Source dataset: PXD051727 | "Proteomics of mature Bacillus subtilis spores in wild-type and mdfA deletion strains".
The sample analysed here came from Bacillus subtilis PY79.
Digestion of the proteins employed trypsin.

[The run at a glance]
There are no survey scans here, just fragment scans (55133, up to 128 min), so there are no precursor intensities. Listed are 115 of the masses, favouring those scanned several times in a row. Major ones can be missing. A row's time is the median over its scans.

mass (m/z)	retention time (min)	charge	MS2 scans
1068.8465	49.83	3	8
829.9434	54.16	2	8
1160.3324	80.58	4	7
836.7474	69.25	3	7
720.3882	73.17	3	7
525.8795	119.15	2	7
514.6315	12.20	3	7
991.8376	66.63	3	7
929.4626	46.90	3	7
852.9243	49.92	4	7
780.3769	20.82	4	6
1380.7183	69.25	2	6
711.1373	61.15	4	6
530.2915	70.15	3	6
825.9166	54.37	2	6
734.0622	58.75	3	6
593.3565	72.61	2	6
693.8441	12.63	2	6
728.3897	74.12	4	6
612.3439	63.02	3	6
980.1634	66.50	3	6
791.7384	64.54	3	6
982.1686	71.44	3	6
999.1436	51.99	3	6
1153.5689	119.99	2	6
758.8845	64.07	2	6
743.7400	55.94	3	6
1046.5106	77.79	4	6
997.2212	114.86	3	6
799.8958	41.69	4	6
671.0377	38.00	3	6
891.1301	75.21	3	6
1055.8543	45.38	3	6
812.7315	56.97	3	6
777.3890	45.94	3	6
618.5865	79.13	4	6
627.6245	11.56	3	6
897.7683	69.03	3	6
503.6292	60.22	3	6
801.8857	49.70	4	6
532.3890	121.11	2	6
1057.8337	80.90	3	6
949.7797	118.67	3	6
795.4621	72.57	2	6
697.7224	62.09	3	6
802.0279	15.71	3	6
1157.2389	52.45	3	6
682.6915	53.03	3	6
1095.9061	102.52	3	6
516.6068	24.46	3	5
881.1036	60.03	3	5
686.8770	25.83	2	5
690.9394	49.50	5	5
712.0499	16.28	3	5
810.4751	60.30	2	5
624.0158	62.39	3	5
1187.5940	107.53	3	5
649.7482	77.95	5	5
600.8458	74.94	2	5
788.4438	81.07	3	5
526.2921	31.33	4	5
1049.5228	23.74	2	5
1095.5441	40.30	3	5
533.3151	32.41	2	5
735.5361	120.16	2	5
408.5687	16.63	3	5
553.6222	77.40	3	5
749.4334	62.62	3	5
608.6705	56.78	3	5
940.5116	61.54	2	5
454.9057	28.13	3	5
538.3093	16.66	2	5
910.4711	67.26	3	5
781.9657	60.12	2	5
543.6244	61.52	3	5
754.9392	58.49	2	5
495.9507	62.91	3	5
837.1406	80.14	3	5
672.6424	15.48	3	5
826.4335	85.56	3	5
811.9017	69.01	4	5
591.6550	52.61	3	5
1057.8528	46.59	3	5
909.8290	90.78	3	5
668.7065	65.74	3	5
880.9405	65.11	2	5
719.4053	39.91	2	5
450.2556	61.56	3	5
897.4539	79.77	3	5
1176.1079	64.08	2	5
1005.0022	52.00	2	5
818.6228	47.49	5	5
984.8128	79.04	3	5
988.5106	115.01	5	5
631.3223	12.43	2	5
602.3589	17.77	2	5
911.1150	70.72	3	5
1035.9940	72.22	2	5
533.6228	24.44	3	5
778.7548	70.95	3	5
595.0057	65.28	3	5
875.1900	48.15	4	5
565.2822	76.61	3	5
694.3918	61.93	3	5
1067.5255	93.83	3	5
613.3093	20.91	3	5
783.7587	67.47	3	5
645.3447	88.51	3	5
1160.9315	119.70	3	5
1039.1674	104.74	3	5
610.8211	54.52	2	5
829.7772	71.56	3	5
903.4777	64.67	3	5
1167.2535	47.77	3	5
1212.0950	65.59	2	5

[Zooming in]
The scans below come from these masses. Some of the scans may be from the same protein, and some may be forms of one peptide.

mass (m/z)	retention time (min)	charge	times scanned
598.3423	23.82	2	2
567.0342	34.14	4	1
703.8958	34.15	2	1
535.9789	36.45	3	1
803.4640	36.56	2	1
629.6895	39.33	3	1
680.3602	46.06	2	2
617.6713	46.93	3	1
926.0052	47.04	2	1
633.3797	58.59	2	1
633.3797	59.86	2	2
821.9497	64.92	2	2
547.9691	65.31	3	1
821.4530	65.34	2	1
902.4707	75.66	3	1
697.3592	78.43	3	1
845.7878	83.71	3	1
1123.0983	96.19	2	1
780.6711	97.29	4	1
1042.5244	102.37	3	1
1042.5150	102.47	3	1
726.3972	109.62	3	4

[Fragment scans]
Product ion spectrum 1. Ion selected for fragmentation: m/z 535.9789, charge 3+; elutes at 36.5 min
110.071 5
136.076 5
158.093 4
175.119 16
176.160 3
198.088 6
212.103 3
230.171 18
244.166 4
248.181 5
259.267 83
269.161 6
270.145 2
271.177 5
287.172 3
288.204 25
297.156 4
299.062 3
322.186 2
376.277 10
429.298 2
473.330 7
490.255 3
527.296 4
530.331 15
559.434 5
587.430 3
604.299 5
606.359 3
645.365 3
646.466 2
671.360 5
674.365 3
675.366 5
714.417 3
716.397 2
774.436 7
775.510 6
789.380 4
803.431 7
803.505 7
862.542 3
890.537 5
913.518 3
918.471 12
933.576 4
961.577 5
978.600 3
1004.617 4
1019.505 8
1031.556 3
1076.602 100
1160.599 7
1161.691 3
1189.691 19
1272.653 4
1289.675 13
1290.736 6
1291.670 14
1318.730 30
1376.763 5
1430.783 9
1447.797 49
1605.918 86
Interpreted peaks:
m/z 1076.602: b6
m/z 1605.918: prec
m/z 1318.730: b8
m/z 288.204: y2
m/z 1189.691: b7
m/z 230.171: cleaved tag
m/z 175.119: y1
m/z 530.331: y4
m/z 1019.505: y9
m/z 803.505: b3
m/z 803.431: y7
m/z 1290.736: a8
m/z 775.510: a3
m/z 890.537: b4
m/z 961.577: b5
m/z 559.434: a1
m/z 271.177: y2-NH3
m/z 158.093: y1-NH3
m/z 933.576: a5
m/z 587.430: b1
m/z 1161.691: a7
m/z 862.542: a4
m/z 645.365: y5
m/z 646.466: a2
m/z 716.397: y6
Peptide call: (tmt)-K(tmt)SESADLELR
Probability correct: 0.99
Runners-up: -
From: Uncharacterized isomerase YfhB (yfhB, O31570)

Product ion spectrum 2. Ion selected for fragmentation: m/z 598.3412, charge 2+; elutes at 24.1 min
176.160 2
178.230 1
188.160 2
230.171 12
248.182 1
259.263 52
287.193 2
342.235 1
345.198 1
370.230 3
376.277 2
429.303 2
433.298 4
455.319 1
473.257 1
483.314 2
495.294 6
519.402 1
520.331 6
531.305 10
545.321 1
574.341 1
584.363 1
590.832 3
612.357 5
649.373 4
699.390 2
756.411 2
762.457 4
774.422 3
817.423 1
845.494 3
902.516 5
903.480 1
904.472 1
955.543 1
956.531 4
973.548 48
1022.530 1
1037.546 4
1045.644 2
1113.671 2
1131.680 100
Interpreted peaks:
m/z 230.171: cleaved tag
m/z 520.331: y3
m/z 612.357: b4-CH4SO
m/z 762.457: y5
m/z 649.373: y4
m/z 433.298: y2
m/z 370.230: b2-CH4SO
m/z 845.494: y6-CH4SO
m/z 376.277: y1
m/z 287.193: b1
m/z 483.314: b3-CH4SO
m/z 699.390: b5-CH4SO
m/z 756.411: b6-CH4SO
Peptide call: (tmt)-GM(ox)LESGK(tmt)
Probability correct: 0.90
Runners-up: -
From: Uncharacterized isomerase YfhB (yfhB, O31570)

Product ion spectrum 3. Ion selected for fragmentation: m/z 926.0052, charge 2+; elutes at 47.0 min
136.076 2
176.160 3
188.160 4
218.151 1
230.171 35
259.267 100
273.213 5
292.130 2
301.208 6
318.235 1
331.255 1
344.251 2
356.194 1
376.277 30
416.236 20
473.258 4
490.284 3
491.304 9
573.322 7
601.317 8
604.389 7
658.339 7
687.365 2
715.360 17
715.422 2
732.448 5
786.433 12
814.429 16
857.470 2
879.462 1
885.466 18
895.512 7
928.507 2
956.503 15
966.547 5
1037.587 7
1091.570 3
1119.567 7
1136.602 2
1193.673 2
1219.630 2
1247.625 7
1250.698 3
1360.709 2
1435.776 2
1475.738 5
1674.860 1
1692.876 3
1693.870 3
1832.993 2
Interpreted peaks:
m/z 230.171: cleaved tag
m/z 376.277: y1
m/z 416.236: b2
m/z 885.466: b8
m/z 715.360: b6
m/z 814.429: b7
m/z 956.503: b9
m/z 786.433: a7
m/z 491.304: y2
m/z 601.317: b4
m/z 895.512: y5
m/z 1247.625: b11
m/z 604.389: y3
m/z 573.322: a4
m/z 1037.587: y7
m/z 1119.567: b10
m/z 658.339: b5
m/z 301.208: b1
m/z 1475.738: b13
m/z 273.213: a1
m/z 966.547: y6
m/z 732.448: y4
m/z 473.258: b3
m/z 1250.698: y10
m/z 1091.570: a10
m/z 857.470: a8
m/z 1435.776: y12
m/z 687.365: a6
m/z 292.130: internal YQ
m/z 928.507: a9
m/z 136.076: immonium Y
m/z 1219.630: a11
m/z 715.422: y4-NH3
m/z 1193.673: y9
m/z 1360.709: b12
Peptide call: (tmt)-ADGQGGVAAYQIDK(tmt)
Probability correct: 0.99
Runners-up: -
From: 6-phosphogluconolactonase (pgl, O34499)

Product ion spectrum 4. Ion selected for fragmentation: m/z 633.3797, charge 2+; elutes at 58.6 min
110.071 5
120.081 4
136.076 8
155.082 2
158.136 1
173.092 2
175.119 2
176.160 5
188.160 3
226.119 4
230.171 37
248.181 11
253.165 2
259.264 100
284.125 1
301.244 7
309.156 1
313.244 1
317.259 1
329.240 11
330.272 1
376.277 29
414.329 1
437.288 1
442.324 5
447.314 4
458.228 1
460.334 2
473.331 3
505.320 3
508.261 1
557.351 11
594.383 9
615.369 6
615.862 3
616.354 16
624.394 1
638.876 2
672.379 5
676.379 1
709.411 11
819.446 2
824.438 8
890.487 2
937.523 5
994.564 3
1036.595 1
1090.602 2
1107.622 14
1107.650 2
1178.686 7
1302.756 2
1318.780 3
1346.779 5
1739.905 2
Interpreted peaks:
m/z 230.171: cleaved tag
m/z 376.277: y1
m/z 557.351: b3
m/z 329.240: b1
m/z 709.411: y4
m/z 824.438: y5
m/z 301.244: a1
m/z 442.324: b2
m/z 937.523: y6
m/z 120.081: immonium F
m/z 890.487: b6
m/z 414.329: a2
Peptide call: (tmt)-VLDAFDK(tmt)
Probability correct: 0.90
Runners-up: -
From: Uncharacterized protein (QL281_18935, A0AAP2M2M8)

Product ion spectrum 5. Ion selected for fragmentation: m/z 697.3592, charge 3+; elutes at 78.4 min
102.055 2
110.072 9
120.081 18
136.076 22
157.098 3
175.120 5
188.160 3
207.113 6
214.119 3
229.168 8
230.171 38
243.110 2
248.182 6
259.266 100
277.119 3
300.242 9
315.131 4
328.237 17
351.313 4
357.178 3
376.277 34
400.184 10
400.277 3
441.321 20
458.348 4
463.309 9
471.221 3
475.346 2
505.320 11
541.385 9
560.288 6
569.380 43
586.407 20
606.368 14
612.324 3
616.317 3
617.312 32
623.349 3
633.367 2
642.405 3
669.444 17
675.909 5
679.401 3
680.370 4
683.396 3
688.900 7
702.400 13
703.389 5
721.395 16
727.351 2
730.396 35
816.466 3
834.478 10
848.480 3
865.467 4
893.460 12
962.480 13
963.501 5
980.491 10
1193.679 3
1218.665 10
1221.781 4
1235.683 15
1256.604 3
Interpreted peaks:
m/z 230.171: cleaved tag
m/z 730.396: b6
m/z 376.277: y1
m/z 617.312: b5
m/z 136.076: immonium Y
m/z 120.081: immonium F
m/z 721.395: y4
m/z 606.368: y3
m/z 962.480: b8-H2O
m/z 702.400: a6
m/z 893.460: b7
m/z 505.320: y2
m/z 834.478: y5
m/z 980.491: b8
m/z 560.288: b4
m/z 703.389: y4-H2O
m/z 865.467: a7
m/z 1256.604: b10
m/z 816.466: y5-H2O
m/z 102.055: immonium E
Peptide call: (tmt)-GGSEGIYSFELDTEK(tmt)
Probability correct: 0.99
Runners-up: -
From: 6-phosphogluconolactonase (pgl, O34499)

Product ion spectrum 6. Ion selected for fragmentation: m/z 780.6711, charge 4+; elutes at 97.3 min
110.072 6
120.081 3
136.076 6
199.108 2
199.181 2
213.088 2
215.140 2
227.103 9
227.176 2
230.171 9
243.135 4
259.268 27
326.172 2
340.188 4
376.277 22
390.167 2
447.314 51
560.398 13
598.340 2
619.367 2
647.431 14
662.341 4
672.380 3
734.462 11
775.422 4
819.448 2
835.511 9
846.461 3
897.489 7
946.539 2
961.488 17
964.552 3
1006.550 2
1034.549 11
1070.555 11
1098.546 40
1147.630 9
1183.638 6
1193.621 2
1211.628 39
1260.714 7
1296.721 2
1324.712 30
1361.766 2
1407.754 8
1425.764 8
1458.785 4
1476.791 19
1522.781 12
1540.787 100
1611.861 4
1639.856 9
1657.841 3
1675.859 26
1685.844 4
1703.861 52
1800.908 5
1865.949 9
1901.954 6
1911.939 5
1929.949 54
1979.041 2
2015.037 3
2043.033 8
Interpreted peaks:
m/z 1540.787: b12
m/z 1929.949: b15
m/z 1703.861: b13
m/z 447.314: y2
m/z 1098.546: b8
m/z 1211.628: b9
m/z 1324.712: b10
m/z 1675.859: a13
m/z 376.277: y1
m/z 1476.791: b12-CH4SO
m/z 961.488: b7
m/z 647.431: y4
m/z 560.398: y3
m/z 1522.781: b12-H2O
m/z 1070.555: a8
m/z 1034.549: b8-CH4SO
m/z 734.462: y5
m/z 230.171: cleaved tag
m/z 1865.949: b15-CH4SO
m/z 227.103: internal PE
m/z 1639.856: b13-CH4SO
m/z 835.511: y6
m/z 1147.630: b9-CH4SO
m/z 1407.754: b11-H2O
m/z 2043.033: b16
m/z 1425.764: b11
m/z 897.489: b7-CH4SO
m/z 1260.714: b10-CH4SO
m/z 136.076: immonium Y
m/z 1183.638: a9
m/z 1901.954: a15
m/z 110.072: immonium H
m/z 1800.908: b14
m/z 1911.939: b15-H2O
m/z 775.422: b5
m/z 243.135: internal EI
m/z 662.341: b4
m/z 340.188: internal PEI
m/z 1685.844: b13-H2O
m/z 846.461: b6
m/z 2015.037: a16
m/z 964.552: y7
m/z 199.108: internal PE-CO
m/z 1296.721: a10
m/z 946.539: y7-H2O
m/z 215.140: internal IT
m/z 390.167: internal YPE
m/z 1979.041: b16-CH4SO
m/z 1361.766: b11-CH4SO
m/z 227.176: internal LI
m/z 598.340: b4-CH4SO
m/z 199.181: internal LI-CO
Peptide call: (tmt)-DM(ox)AVLADHLITDYPEILETSSIAK(tmt)
Probability correct: 0.99
Runners-up: -
From: D-alanyl-D-alanine carboxypeptidase DacA (dacA, P08750)

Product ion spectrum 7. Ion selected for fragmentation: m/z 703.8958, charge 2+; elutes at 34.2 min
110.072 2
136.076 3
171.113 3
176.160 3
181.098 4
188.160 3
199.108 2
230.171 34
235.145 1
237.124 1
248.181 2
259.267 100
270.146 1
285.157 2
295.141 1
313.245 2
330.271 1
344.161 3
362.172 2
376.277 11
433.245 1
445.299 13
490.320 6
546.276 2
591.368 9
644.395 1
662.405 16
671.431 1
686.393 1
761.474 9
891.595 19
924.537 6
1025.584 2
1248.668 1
Interpreted peaks:
m/z 230.171: cleaved tag
m/z 662.405: y4
m/z 376.277: y1
m/z 761.474: y5
m/z 591.368: y3
m/z 490.320: y2
m/z 924.537: y6
m/z 344.161: internal PTY-H2O
m/z 171.113: b2
m/z 136.076: immonium Y
m/z 362.172: internal PTY
m/z 285.157: b3
m/z 1025.584: y7
m/z 644.395: y4-H2O
Peptide call: LGNPTYVATNK(tmt)
Probability correct: 0.99
Runners-up: -
From: 6-phosphogluconolactonase (pgl, O34499)

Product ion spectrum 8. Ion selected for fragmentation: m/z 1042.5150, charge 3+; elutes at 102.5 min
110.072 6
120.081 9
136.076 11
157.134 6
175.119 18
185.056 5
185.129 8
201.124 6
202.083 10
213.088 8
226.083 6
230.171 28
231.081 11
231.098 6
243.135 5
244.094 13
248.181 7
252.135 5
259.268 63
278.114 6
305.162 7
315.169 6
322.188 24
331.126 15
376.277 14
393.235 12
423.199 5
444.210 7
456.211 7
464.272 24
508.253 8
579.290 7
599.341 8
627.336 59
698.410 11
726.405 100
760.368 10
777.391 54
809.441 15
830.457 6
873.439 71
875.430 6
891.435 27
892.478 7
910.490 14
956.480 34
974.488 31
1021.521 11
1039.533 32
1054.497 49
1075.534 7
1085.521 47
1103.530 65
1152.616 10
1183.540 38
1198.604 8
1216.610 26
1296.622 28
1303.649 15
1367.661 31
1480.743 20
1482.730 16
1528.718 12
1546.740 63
Interpreted peaks:
m/z 726.405: b4
m/z 873.439: b5
m/z 1103.530: b7
m/z 1546.740: b11
m/z 627.336: b3
m/z 777.391: y7
m/z 1054.497: y9
m/z 1085.521: b7-H2O
m/z 1183.540: y10
m/z 956.480: b6-H2O
m/z 1039.533: b7-CH4SO
m/z 974.488: b6
m/z 1367.661: y12
m/z 230.171: cleaved tag
m/z 1296.622: y11
m/z 891.435: y8
m/z 1216.610: b8
m/z 464.272: b2
m/z 322.188: y2
m/z 1480.743: y13
m/z 175.119: y1
m/z 1482.730: b11-CH4SO
m/z 1303.649: b9
m/z 331.126: internal SNE
m/z 809.441: b5-CH4SO
m/z 910.490: b6-CH4SO
m/z 244.094: internal NE
m/z 393.235: b1
m/z 1528.718: b11-H2O
m/z 136.076: immonium Y
m/z 698.410: a4
m/z 202.083: internal SN
m/z 760.368: y7-NH3
m/z 1152.616: b8-CH4SO
m/z 120.081: immonium F
m/z 508.253: y4
m/z 1198.604: b8-H2O
m/z 599.341: a3
m/z 185.129: internal IA
m/z 213.088: internal TE-H2O
m/z 1075.534: a7
m/z 444.210: internal ELSN
m/z 456.211: internal PTAGE
m/z 579.290: y5
m/z 305.162: y2-NH3
m/z 157.134: internal IA-CO
m/z 231.098: internal TE
m/z 278.114: internal YN
m/z 315.169: internal LSN
m/z 226.083: internal NE-H2O
m/z 201.124: internal LS
m/z 243.135: internal EL
Peptide call: (tmt)-YAYVM(ox)TELSNEVIALEYNPTAGEFR
Probability correct: 0.99
Runners-up: -
From: 6-phosphogluconolactonase (pgl, O34499)

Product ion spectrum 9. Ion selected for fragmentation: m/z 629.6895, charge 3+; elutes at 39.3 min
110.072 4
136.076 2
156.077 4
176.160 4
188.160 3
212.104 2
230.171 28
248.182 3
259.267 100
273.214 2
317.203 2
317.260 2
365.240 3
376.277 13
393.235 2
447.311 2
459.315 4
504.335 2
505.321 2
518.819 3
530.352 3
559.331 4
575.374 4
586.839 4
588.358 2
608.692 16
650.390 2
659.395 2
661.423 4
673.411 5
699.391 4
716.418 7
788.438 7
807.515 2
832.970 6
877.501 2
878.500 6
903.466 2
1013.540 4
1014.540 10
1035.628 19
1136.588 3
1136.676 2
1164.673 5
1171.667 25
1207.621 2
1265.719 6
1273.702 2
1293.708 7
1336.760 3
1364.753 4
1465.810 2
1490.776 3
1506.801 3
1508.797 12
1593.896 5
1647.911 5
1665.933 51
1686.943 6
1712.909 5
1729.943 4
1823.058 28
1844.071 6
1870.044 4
Interpreted peaks:
m/z 230.171: cleaved tag
m/z 1035.628: b5
m/z 376.277: y1
m/z 788.438: y5-CH4SO
m/z 1293.708: b7
m/z 1265.719: a7
m/z 1164.673: b6
m/z 1364.753: b8
m/z 459.315: y2-CH4SO
m/z 530.352: y3-CH4SO
m/z 365.240: a1
m/z 1336.760: a8
m/z 903.466: y6-CH4SO
m/z 136.076: immonium Y
m/z 807.515: b3
m/z 393.235: b1
m/z 1136.676: a6
m/z 659.395: y4-CH4SO
Peptide call: (tmt)-YGK(tmt)IDEEAM(ox)K(tmt)
Probability correct: 0.90
Runners-up: -
From: UPF0702 transmembrane protein YrbG (yrbG, O32050)

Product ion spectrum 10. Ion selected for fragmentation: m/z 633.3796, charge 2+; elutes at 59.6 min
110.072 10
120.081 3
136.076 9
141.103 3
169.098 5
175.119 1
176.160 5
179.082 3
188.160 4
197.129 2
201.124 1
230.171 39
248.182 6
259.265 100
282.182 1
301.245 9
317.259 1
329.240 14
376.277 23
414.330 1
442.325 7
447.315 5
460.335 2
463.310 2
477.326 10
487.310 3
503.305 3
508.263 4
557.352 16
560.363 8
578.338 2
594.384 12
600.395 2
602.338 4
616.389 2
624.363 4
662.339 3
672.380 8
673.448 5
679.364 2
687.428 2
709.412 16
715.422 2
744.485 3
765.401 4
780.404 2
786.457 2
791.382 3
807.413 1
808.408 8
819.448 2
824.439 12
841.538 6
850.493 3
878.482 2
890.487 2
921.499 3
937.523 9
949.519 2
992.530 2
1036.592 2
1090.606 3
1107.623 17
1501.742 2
Same precursor as scan 4. Recurring here: scan 4's b1, b2, b3, b6, y1, y4, y5 and y6.
Interpreted peaks:
m/z 230.171: cleaved tag
m/z 376.277: y1
m/z 557.352: b3
m/z 709.412: y4
m/z 329.240: b1
m/z 824.439: y5
m/z 301.245: a1
m/z 937.523: y6
m/z 442.325: b2
m/z 120.081: immonium F
m/z 890.487: b6
m/z 414.330: a2
m/z 807.413: y5-NH3
Peptide call: (tmt)-VLDAFDK(tmt)
Probability correct: 0.80
Runners-up: -
From: Uncharacterized protein (QL281_18935, A0AAP2M2M8), if the peptide is right

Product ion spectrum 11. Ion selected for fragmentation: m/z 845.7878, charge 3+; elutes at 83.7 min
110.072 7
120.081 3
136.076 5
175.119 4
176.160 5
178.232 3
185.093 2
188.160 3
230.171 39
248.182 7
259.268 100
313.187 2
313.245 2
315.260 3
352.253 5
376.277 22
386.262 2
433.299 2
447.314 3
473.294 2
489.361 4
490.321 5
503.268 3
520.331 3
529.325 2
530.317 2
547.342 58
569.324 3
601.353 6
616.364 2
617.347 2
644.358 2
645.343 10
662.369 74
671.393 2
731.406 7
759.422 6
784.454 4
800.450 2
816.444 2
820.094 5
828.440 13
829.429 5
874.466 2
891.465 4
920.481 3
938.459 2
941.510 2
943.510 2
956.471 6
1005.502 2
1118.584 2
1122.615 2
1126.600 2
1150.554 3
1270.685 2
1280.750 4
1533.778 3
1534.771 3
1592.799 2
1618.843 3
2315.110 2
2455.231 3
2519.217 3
Interpreted peaks:
m/z 230.171: cleaved tag
m/z 376.277: y1
m/z 828.440: b6
m/z 520.331: y3
m/z 503.268: b3
m/z 433.299: y2
m/z 1126.600: b9
m/z 617.347: y10-H2O 2+
m/z 941.510: b7
Peptide call: (tmt)-ASDPIDINASAAIM(ox)IEASSGK(tmt)
Probability correct: 0.70
Runners-up: -
From: D-alanyl-D-alanine carboxypeptidase DacA (dacA, P08750), if the peptide is right

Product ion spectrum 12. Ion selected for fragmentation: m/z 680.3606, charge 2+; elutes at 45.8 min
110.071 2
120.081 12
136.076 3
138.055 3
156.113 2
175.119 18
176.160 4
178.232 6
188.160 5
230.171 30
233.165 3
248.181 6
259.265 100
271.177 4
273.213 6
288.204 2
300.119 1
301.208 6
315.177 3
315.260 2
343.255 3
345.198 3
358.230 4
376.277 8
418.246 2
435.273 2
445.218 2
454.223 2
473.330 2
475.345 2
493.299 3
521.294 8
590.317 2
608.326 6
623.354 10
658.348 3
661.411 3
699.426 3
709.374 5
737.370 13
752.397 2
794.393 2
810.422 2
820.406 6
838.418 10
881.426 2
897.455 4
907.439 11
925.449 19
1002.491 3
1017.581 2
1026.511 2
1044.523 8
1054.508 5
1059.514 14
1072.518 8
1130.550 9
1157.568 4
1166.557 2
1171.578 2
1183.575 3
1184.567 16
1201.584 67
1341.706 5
Interpreted peaks:
m/z 230.171: cleaved tag
m/z 925.449: b7
m/z 175.119: y1
m/z 1059.514: y9
m/z 737.370: b5
m/z 120.081: immonium F
m/z 907.439: b7-H2O
m/z 838.418: b6
m/z 623.354: y5
m/z 521.294: b3
m/z 1072.518: b8
m/z 1044.523: a8
m/z 820.406: b6-H2O
m/z 608.326: b4
m/z 273.213: a1
m/z 301.208: b1
m/z 1054.508: b8-H2O
m/z 709.374: a5
m/z 271.177: y2-NH3
m/z 358.230: b2
m/z 897.455: a7
m/z 136.076: immonium Y
m/z 1002.491: y8
m/z 493.299: a3
m/z 590.317: b4-H2O
m/z 810.422: a6
m/z 418.246: y3-NH3
m/z 752.397: y6
m/z 288.204: y2
m/z 435.273: y3
Peptide call: (tmt)-AGYSETSFIR
Probability correct: 0.99
Runners-up: -
From: Uncharacterized isomerase YfhB (yfhB, O31570)

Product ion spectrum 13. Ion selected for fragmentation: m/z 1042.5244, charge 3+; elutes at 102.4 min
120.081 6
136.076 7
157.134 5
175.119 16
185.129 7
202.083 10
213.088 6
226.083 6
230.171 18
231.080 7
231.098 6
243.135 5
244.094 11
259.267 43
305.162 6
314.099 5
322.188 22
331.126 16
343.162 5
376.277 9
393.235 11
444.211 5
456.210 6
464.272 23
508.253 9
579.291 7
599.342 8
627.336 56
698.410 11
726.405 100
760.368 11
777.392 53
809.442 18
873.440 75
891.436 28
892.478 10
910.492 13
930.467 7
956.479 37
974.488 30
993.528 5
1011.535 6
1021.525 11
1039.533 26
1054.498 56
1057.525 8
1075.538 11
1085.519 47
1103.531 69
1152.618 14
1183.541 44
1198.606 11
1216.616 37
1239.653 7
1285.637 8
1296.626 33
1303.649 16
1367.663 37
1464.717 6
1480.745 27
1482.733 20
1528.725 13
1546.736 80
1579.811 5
The same precursor as scan 8 and at about the same time. Recurring here: scan 8's y5, y7, y8, y9, y10, y11, y12 and y13.
Interpreted peaks:
m/z 726.405: b4
m/z 1546.736: b11
m/z 873.440: b5
m/z 1103.531: b7
m/z 1054.498: y9
m/z 627.336: b3
m/z 777.392: y7
m/z 1085.519: b7-H2O
m/z 1183.541: y10
m/z 956.479: b6-H2O
m/z 1367.663: y12
m/z 1216.616: b8
m/z 1296.626: y11
m/z 974.488: b6
m/z 891.436: y8
m/z 1480.745: y13
m/z 1039.533: b7-CH4SO
m/z 464.272: b2
m/z 322.188: y2
m/z 1482.733: b11-CH4SO
m/z 809.442: b5-CH4SO
m/z 230.171: cleaved tag
m/z 1303.649: b9
m/z 331.126: internal SNE
m/z 175.119: y1
m/z 1152.618: b8-CH4SO
m/z 1528.725: b11-H2O
m/z 910.492: b6-CH4SO
m/z 760.368: y7-NH3
m/z 1198.606: b8-H2O
m/z 1075.538: a7
m/z 244.094: internal NE
m/z 698.410: a4
m/z 393.235: b1
m/z 202.083: internal SN
m/z 508.253: y4
m/z 1285.637: b9-H2O
m/z 599.342: a3
m/z 579.291: y5
m/z 185.129: internal IA
m/z 1239.653: b9-CH4SO
m/z 136.076: immonium Y
m/z 305.162: y2-NH3
m/z 456.210: internal PTAGE
m/z 120.081: immonium F
m/z 213.088: internal TE-H2O
m/z 226.083: internal NE-H2O
m/z 231.098: internal TE
m/z 1579.811: y14
m/z 444.211: internal ELSN
m/z 343.162: internal NEV
m/z 157.134: internal IA-CO
m/z 243.135: internal EL
Peptide call: (tmt)-YAYVM(ox)TELSNEVIALEYNPTAGEFR
Probability correct: 0.90
Runners-up: -
From: 6-phosphogluconolactonase (pgl, O34499)

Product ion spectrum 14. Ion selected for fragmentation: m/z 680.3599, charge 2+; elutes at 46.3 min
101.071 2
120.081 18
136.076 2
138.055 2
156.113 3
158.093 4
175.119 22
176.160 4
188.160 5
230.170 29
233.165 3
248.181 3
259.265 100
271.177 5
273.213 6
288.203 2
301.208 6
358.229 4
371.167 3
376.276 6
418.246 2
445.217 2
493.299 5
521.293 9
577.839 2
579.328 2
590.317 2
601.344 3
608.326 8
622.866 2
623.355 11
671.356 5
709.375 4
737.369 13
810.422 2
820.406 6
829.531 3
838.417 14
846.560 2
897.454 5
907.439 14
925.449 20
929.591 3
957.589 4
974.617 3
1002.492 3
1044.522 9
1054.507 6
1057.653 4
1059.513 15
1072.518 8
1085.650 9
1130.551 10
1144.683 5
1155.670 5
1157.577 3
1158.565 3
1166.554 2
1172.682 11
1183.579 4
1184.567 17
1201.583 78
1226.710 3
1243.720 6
Same precursor as scan 12. Recurring here: scan 12's b6, b7, b8, y1, y2, y5, y8 and y9.
Interpreted peaks:
m/z 230.170: cleaved tag
m/z 175.119: y1
m/z 925.449: b7
m/z 120.081: immonium F
m/z 1059.513: y9
m/z 907.439: b7-H2O
m/z 838.417: b6
m/z 737.369: b5
m/z 623.355: y5
m/z 521.293: b3
m/z 1044.522: a8
m/z 608.326: b4
m/z 1072.518: b8
m/z 301.208: b1
m/z 820.406: b6-H2O
m/z 273.213: a1
m/z 1054.507: b8-H2O
m/z 897.454: a7
m/z 271.177: y2-NH3
m/z 671.356: prec-H2O 2+
m/z 493.299: a3
m/z 358.229: b2
m/z 158.093: y1-NH3
m/z 709.375: a5
m/z 1002.492: y8
m/z 590.317: b4-H2O
m/z 418.246: y3-NH3
m/z 810.422: a6
m/z 136.076: immonium Y
m/z 288.203: y2
Peptide call: (tmt)-AGYSETSFIR
Probability correct: 0.99
Runners-up: -
From: Uncharacterized isomerase YfhB (yfhB, O31570)

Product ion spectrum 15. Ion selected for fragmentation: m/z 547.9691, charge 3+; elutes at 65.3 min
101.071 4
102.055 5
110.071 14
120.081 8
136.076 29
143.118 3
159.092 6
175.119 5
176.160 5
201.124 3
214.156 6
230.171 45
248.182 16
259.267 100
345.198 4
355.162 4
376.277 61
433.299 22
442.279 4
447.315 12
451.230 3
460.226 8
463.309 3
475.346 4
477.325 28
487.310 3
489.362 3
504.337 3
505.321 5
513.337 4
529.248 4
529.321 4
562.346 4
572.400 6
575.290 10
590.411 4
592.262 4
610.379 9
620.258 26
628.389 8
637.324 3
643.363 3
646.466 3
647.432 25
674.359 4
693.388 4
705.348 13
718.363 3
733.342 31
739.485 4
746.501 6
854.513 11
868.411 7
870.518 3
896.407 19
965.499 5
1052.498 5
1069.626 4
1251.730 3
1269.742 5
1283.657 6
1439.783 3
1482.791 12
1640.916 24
Interpreted peaks:
m/z 376.277: y1
m/z 230.171: cleaved tag
m/z 733.342: b4
m/z 136.076: immonium Y
m/z 477.325: y2
m/z 620.258: b3
m/z 647.432: y4
m/z 896.407: b5
m/z 705.348: a4
m/z 460.226: b2
m/z 868.411: a5
m/z 746.501: y5
m/z 572.400: y3-H2O
m/z 1052.498: b7
m/z 590.411: y3
m/z 345.198: b1
m/z 592.262: a3
Peptide call: (tmt)-DDC(cam)LYVGITK(tmt)
Probability correct: 0.99
Runners-up: -
From: NAD kinase 2 (nadK2, O34934)

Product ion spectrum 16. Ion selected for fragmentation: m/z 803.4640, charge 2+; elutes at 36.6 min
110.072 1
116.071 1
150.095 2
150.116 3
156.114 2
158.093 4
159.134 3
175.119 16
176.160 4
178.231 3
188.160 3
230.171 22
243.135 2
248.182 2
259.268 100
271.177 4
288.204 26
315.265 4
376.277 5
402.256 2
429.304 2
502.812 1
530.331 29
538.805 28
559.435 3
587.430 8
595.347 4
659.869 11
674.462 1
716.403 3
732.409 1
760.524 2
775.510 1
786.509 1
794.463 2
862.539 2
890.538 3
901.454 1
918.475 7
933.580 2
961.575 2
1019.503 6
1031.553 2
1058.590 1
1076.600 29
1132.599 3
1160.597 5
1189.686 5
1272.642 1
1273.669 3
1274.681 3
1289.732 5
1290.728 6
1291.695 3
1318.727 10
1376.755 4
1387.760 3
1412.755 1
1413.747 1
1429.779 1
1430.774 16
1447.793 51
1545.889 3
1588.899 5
The same neutral mass as scan 1, in a different charge state and at about the same time. The peaks in common include that scan's b6, b7, b8, y1, y2, y4, y6 and y9.
Interpreted peaks:
m/z 530.331: y4
m/z 1076.600: b6
m/z 538.805: b6 2+
m/z 288.204: y2
m/z 230.171: cleaved tag
m/z 175.119: y1
m/z 659.869: b8 2+
m/z 1318.727: b8
m/z 587.430: b1
m/z 1290.728: a8
m/z 1019.503: y9
m/z 1189.686: b7
m/z 271.177: y2-NH3
m/z 595.347: b7 2+
m/z 158.093: y1-NH3
m/z 716.403: y6
m/z 890.538: b4
m/z 559.435: a1
m/z 794.463: prec-H2O 2+
m/z 961.575: b5
m/z 862.539: a4
m/z 933.580: a5
m/z 1058.590: b6-H2O
m/z 775.510: a3
m/z 674.462: b2
Peptide call: (tmt)-K(tmt)SESADLELR
Probability correct: 0.99
Runners-up: -
From: Uncharacterized isomerase YfhB (yfhB, O31570)

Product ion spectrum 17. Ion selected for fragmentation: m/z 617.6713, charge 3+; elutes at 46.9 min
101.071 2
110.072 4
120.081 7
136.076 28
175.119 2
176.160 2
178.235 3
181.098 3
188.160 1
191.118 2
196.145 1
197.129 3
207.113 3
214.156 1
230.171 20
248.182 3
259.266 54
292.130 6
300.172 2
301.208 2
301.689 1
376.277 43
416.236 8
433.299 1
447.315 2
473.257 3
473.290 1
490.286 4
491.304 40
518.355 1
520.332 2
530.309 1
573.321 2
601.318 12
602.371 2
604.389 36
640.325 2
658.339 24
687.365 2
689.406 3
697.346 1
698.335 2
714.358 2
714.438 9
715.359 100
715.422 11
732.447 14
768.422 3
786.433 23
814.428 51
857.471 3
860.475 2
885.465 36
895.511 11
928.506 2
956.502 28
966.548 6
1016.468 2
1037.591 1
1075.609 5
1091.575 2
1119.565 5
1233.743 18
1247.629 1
Same neutral mass as scan 3, in a different charge state and at about the same time. Shared peaks include that scan's b11, y1, y2, y3, y4, y5, y6 and y7.
Interpreted peaks:
m/z 715.359: b6
m/z 814.428: b7
m/z 376.277: y1
m/z 491.304: y2
m/z 885.465: b8
m/z 604.389: y3
m/z 956.502: b9
m/z 136.076: immonium Y
m/z 658.339: b5
m/z 786.433: a7
m/z 230.171: cleaved tag
m/z 732.447: y4
m/z 601.318: b4
m/z 895.511: y5
m/z 715.422: y4-NH3
m/z 714.438: y4-H2O
m/z 416.236: b2
m/z 292.130: internal YQ
m/z 966.548: y6
m/z 1119.565: b10
m/z 473.257: b3
m/z 857.471: a8
m/z 101.071: immonium Q
m/z 687.365: a6
m/z 640.325: b5-H2O
m/z 301.208: b1
m/z 573.321: a4
m/z 698.335: b6-NH3
m/z 928.506: a9
m/z 1091.575: a10
m/z 1247.629: b11
m/z 1037.591: y7
m/z 473.290: y2-H2O
m/z 697.346: b6-H2O
Peptide call: (tmt)-ADGQGGVAAYQIDK(tmt)
Probability correct: 0.99
Runners-up: -
From: 6-phosphogluconolactonase (pgl, O34499)

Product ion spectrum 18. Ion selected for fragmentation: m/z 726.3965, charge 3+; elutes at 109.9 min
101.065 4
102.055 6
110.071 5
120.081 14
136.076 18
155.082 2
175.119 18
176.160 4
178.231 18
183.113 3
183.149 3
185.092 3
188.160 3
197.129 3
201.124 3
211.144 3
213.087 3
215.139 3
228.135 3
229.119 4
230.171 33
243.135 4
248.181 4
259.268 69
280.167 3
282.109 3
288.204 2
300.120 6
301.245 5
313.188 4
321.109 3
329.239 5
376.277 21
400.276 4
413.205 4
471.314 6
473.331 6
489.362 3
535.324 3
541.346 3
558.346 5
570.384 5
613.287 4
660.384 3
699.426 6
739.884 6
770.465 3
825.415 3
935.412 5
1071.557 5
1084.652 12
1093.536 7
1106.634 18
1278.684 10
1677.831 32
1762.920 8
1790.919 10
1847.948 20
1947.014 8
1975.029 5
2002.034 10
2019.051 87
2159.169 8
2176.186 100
Interpreted peaks: no assignments
Peptide call: unknown

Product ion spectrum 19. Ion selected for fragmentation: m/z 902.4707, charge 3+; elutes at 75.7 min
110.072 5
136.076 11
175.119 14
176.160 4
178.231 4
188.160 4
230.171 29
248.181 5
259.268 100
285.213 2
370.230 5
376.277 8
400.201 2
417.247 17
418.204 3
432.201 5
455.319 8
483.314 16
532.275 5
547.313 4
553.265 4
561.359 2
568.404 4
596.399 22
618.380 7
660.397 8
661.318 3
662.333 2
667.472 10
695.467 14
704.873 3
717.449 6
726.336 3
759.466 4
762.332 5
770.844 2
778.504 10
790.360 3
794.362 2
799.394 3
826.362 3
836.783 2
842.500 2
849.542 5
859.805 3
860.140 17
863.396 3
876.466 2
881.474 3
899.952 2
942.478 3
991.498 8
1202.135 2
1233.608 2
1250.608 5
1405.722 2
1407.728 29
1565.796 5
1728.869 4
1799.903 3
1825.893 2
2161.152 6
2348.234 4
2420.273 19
Interpreted peaks:
m/z 230.171: cleaved tag
m/z 1407.728: y9
m/z 596.399: b4-CH4SO
m/z 417.247: y3
m/z 483.314: b3-CH4SO
m/z 175.119: y1
m/z 695.467: b5-CH4SO
m/z 136.076: immonium Y
m/z 660.397: b4
m/z 991.498: internal PYK(tmt)EED
m/z 1565.796: y11
m/z 532.275: y4
m/z 370.230: b2-CH4SO
m/z 759.466: b5
m/z 547.313: b3
m/z 1728.869: y12
m/z 1799.903: y13
m/z 790.360: y6
m/z 661.318: y5
m/z 876.466: internal PYK(tmt)EE
m/z 842.500: b6-CH4SO
Peptide call: (tmt)-M(ox)GLLVM(ox)AYGTPYK(tmt)EEDIER
Probability correct: 0.99
Runners-up: -
From: Coproporphyrin III ferrochelatase (cpfC, P32396)
Likely also present: (tmt)-EM(ox)GYHIETSDDQLLIVGGQK(tmt), charge 3, m/z 903.13; its peaks: y1 376.277, y3 561.359, y4 618.380, y5 717.449, b4 726.336, b5 863.396

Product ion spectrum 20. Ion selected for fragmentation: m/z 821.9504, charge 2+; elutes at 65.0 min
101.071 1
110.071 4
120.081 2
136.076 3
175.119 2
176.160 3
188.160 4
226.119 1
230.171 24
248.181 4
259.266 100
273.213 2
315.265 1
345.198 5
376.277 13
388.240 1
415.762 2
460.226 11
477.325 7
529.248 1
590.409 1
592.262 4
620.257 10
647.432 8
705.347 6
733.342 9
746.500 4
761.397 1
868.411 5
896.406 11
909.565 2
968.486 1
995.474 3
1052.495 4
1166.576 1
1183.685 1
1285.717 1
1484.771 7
Interpreted peaks:
m/z 230.171: cleaved tag
m/z 376.277: y1
m/z 460.226: b2
m/z 896.406: b5
m/z 620.257: b3
m/z 733.342: b4
m/z 647.432: y4
m/z 477.325: y2
m/z 705.347: a4
m/z 345.198: b1
m/z 868.411: a5
m/z 592.262: a3
m/z 1052.495: b7
m/z 746.500: y5
m/z 995.474: b6
m/z 136.076: immonium Y
m/z 909.565: y6
m/z 590.409: y3
Peptide call: (tmt)-DDC(cam)LYVGITK(tmt) at M+1
Probability correct: 0.99
Runners-up: -
From: NAD kinase 2 (nadK2, O34934)

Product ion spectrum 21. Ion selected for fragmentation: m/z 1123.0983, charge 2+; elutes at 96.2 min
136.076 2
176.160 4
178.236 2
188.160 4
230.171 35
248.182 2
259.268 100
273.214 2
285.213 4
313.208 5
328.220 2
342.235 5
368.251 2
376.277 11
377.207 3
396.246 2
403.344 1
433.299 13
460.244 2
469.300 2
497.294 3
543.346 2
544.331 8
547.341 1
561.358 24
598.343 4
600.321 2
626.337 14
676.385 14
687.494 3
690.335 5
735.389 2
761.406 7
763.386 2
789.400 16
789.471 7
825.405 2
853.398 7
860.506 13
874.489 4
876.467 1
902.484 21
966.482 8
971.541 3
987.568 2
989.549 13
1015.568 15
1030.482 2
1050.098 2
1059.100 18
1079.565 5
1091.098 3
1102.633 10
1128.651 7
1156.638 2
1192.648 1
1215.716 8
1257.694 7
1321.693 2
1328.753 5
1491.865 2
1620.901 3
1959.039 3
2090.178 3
Interpreted peaks:
m/z 230.171: cleaved tag
m/z 561.358: y3
m/z 676.385: y4
m/z 433.299: y2
m/z 860.506: y6
m/z 989.549: y7
m/z 376.277: y1
m/z 1102.633: y8
m/z 1215.716: y9
m/z 966.482: b6-CH4SO
m/z 544.331: y3-NH3
m/z 853.398: b5-CH4SO
m/z 789.471: y5
m/z 690.335: b4-CH4SO
m/z 1079.565: b7-CH4SO
m/z 1091.098: prec-CH4SO 2+
m/z 971.541: y7-H2O
m/z 377.207: b1
m/z 1620.901: y12
m/z 1321.693: b9-CH4SO
m/z 1491.865: y11
m/z 136.076: immonium Y
m/z 460.244: b2-CH4SO
m/z 543.346: y3-H2O
m/z 469.300: internal LLLE
m/z 1030.482: b6
m/z 1192.648: b8-CH4SO
Peptide call: (tmt)-M(ox)M(ox)TEYLLLEAIDQGK(tmt)
Probability correct: 0.99
Runners-up: -
From: D-alanyl-D-alanine carboxypeptidase DacA (dacA, P08750)

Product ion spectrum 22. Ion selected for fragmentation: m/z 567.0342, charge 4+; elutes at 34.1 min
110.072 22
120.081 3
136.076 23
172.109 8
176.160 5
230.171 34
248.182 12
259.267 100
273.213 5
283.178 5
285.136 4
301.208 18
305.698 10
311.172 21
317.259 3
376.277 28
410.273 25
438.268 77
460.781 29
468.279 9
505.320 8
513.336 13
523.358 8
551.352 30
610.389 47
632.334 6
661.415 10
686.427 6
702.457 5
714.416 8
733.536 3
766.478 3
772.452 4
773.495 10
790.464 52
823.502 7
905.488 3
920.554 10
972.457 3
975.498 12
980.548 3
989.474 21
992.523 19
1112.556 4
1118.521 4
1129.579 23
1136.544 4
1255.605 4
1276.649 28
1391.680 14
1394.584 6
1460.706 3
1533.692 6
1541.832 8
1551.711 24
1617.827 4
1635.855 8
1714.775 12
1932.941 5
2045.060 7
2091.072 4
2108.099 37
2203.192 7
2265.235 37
Interpreted peaks:
m/z 438.268: b2
m/z 790.464: y4
m/z 230.171: cleaved tag
m/z 551.352: b3
m/z 1276.649: y8
m/z 376.277: y1
m/z 410.273: a2
m/z 1551.711: y10
m/z 136.076: immonium Y
m/z 1129.579: y7
m/z 110.072: immonium H
m/z 989.474: b6
m/z 992.523: y6
m/z 301.208: b1
m/z 1391.680: y9
m/z 975.498: y6-NH3
m/z 1714.775: y11
m/z 661.415: y3
m/z 714.416: b4
m/z 523.358: a3
m/z 505.320: y2
m/z 1533.692: y10-H2O
m/z 273.213: a1
m/z 772.452: y4-H2O
m/z 285.136: internal FH
m/z 1136.544: b7
m/z 1112.556: y7-NH3
m/z 905.488: y5
m/z 120.081: immonium F
Peptide call: (tmt)-AHLYC(cam)DFHSDEREK(tmt)
Probability correct: 0.99
Runners-up: -
From: NAD kinase 2 (nadK2, O34934)

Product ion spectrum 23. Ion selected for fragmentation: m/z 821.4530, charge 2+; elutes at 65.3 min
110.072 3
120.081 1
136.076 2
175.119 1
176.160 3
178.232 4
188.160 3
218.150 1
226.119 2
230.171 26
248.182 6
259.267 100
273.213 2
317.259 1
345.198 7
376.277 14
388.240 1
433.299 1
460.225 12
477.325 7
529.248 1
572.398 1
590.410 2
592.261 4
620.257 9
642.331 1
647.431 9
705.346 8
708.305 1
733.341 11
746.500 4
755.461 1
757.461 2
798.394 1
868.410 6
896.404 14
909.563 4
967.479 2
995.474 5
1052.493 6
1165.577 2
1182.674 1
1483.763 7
Same neutral mass as scan 15, in a different charge state and at about the same time. Recurring here: that scan's b4, b5, b7, y1, y2, y3, y4 and y5.
Interpreted peaks:
m/z 230.171: cleaved tag
m/z 376.277: y1
m/z 896.404: b5
m/z 460.225: b2
m/z 733.341: b4
m/z 620.257: b3
m/z 647.431: y4
m/z 705.346: a4
m/z 345.198: b1
m/z 477.325: y2
m/z 1052.493: b7
m/z 868.410: a5
m/z 995.474: b6
m/z 746.500: y5
m/z 909.563: y6
m/z 592.261: a3
m/z 136.076: immonium Y
m/z 967.479: a6
m/z 1165.577: b8
m/z 590.410: y3
m/z 1182.674: y8
m/z 572.398: y3-H2O
Peptide call: (tmt)-DDC(cam)LYVGITK(tmt)
Probability correct: 0.99
Runners-up: -
From: NAD kinase 2 (nadK2, O34934)

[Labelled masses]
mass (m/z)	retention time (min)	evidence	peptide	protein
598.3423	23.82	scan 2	(tmt)-GM(ox)LESGK(tmt)	yfhB
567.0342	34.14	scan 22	(tmt)-AHLYC(cam)DFHSDEREK(tmt)	nadK2
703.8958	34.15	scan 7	LGNPTYVATNK(tmt)	pgl
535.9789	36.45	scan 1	(tmt)-K(tmt)SESADLELR	yfhB
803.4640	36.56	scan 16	(tmt)-K(tmt)SESADLELR	yfhB
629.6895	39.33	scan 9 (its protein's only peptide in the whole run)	(tmt)-YGK(tmt)IDEEAM(ox)K(tmt)	yrbG (rests on one peptide)
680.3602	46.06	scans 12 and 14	(tmt)-AGYSETSFIR	yfhB
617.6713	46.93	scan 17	(tmt)-ADGQGGVAAYQIDK(tmt)	pgl
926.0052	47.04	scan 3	(tmt)-ADGQGGVAAYQIDK(tmt)	pgl
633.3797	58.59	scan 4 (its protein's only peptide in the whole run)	(tmt)-VLDAFDK(tmt)	Uncharacterized protein (A0AAP2M2M8) (rests on one peptide)
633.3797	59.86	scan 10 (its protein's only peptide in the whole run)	(tmt)-VLDAFDK(tmt) (uncertain)	Uncharacterized protein (A0AAP2M2M8), if the peptide is right (rests on one peptide)
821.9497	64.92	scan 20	(tmt)-DDC(cam)LYVGITK(tmt) at M+1	nadK2
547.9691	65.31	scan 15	(tmt)-DDC(cam)LYVGITK(tmt)	nadK2
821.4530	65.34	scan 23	(tmt)-DDC(cam)LYVGITK(tmt)	nadK2
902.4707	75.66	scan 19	(tmt)-M(ox)GLLVM(ox)AYGTPYK(tmt)EEDIER	cpfC
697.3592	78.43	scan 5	(tmt)-GGSEGIYSFELDTEK(tmt)	pgl
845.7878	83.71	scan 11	(tmt)-ASDPIDINASAAIM(ox)IEASSGK(tmt) (uncertain)	dacA, if the peptide is right
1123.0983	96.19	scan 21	(tmt)-M(ox)M(ox)TEYLLLEAIDQGK(tmt)	dacA
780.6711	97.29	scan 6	(tmt)-DM(ox)AVLADHLITDYPEILETSSIAK(tmt)	dacA
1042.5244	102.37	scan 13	(tmt)-YAYVM(ox)TELSNEVIALEYNPTAGEFR	pgl
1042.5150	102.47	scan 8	(tmt)-YAYVM(ox)TELSNEVIALEYNPTAGEFR	pgl
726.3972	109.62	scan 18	no label	-

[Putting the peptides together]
- Scans 1, 2, 12, 14 and 16: 3 peptides of Uncharacterized isomerase YfhB (yfhB, O31570). These scans cover residues 43-62 and 88-94 of its 293 residues.
- Scans 3, 5, 7, 8, 13 and 17: 4 peptides of 6-phosphogluconolactonase (pgl, O34499). These scans cover residues 14-28, 40-50, 61-74 and 205-229 of its 349 residues.
- Scans 6 and 21: 2 peptides of D-alanyl-D-alanine carboxypeptidase DacA (dacA, P08750). These scans cover residues 71-85 and 199-222 of its 443 residues. Scan 11 may belong here too.
- Scans 15, 20, 22 and 23: 2 peptides of NAD kinase 2 (nadK2, O34934). These scans cover residues 66-75 and 79-92 of its 267 residues.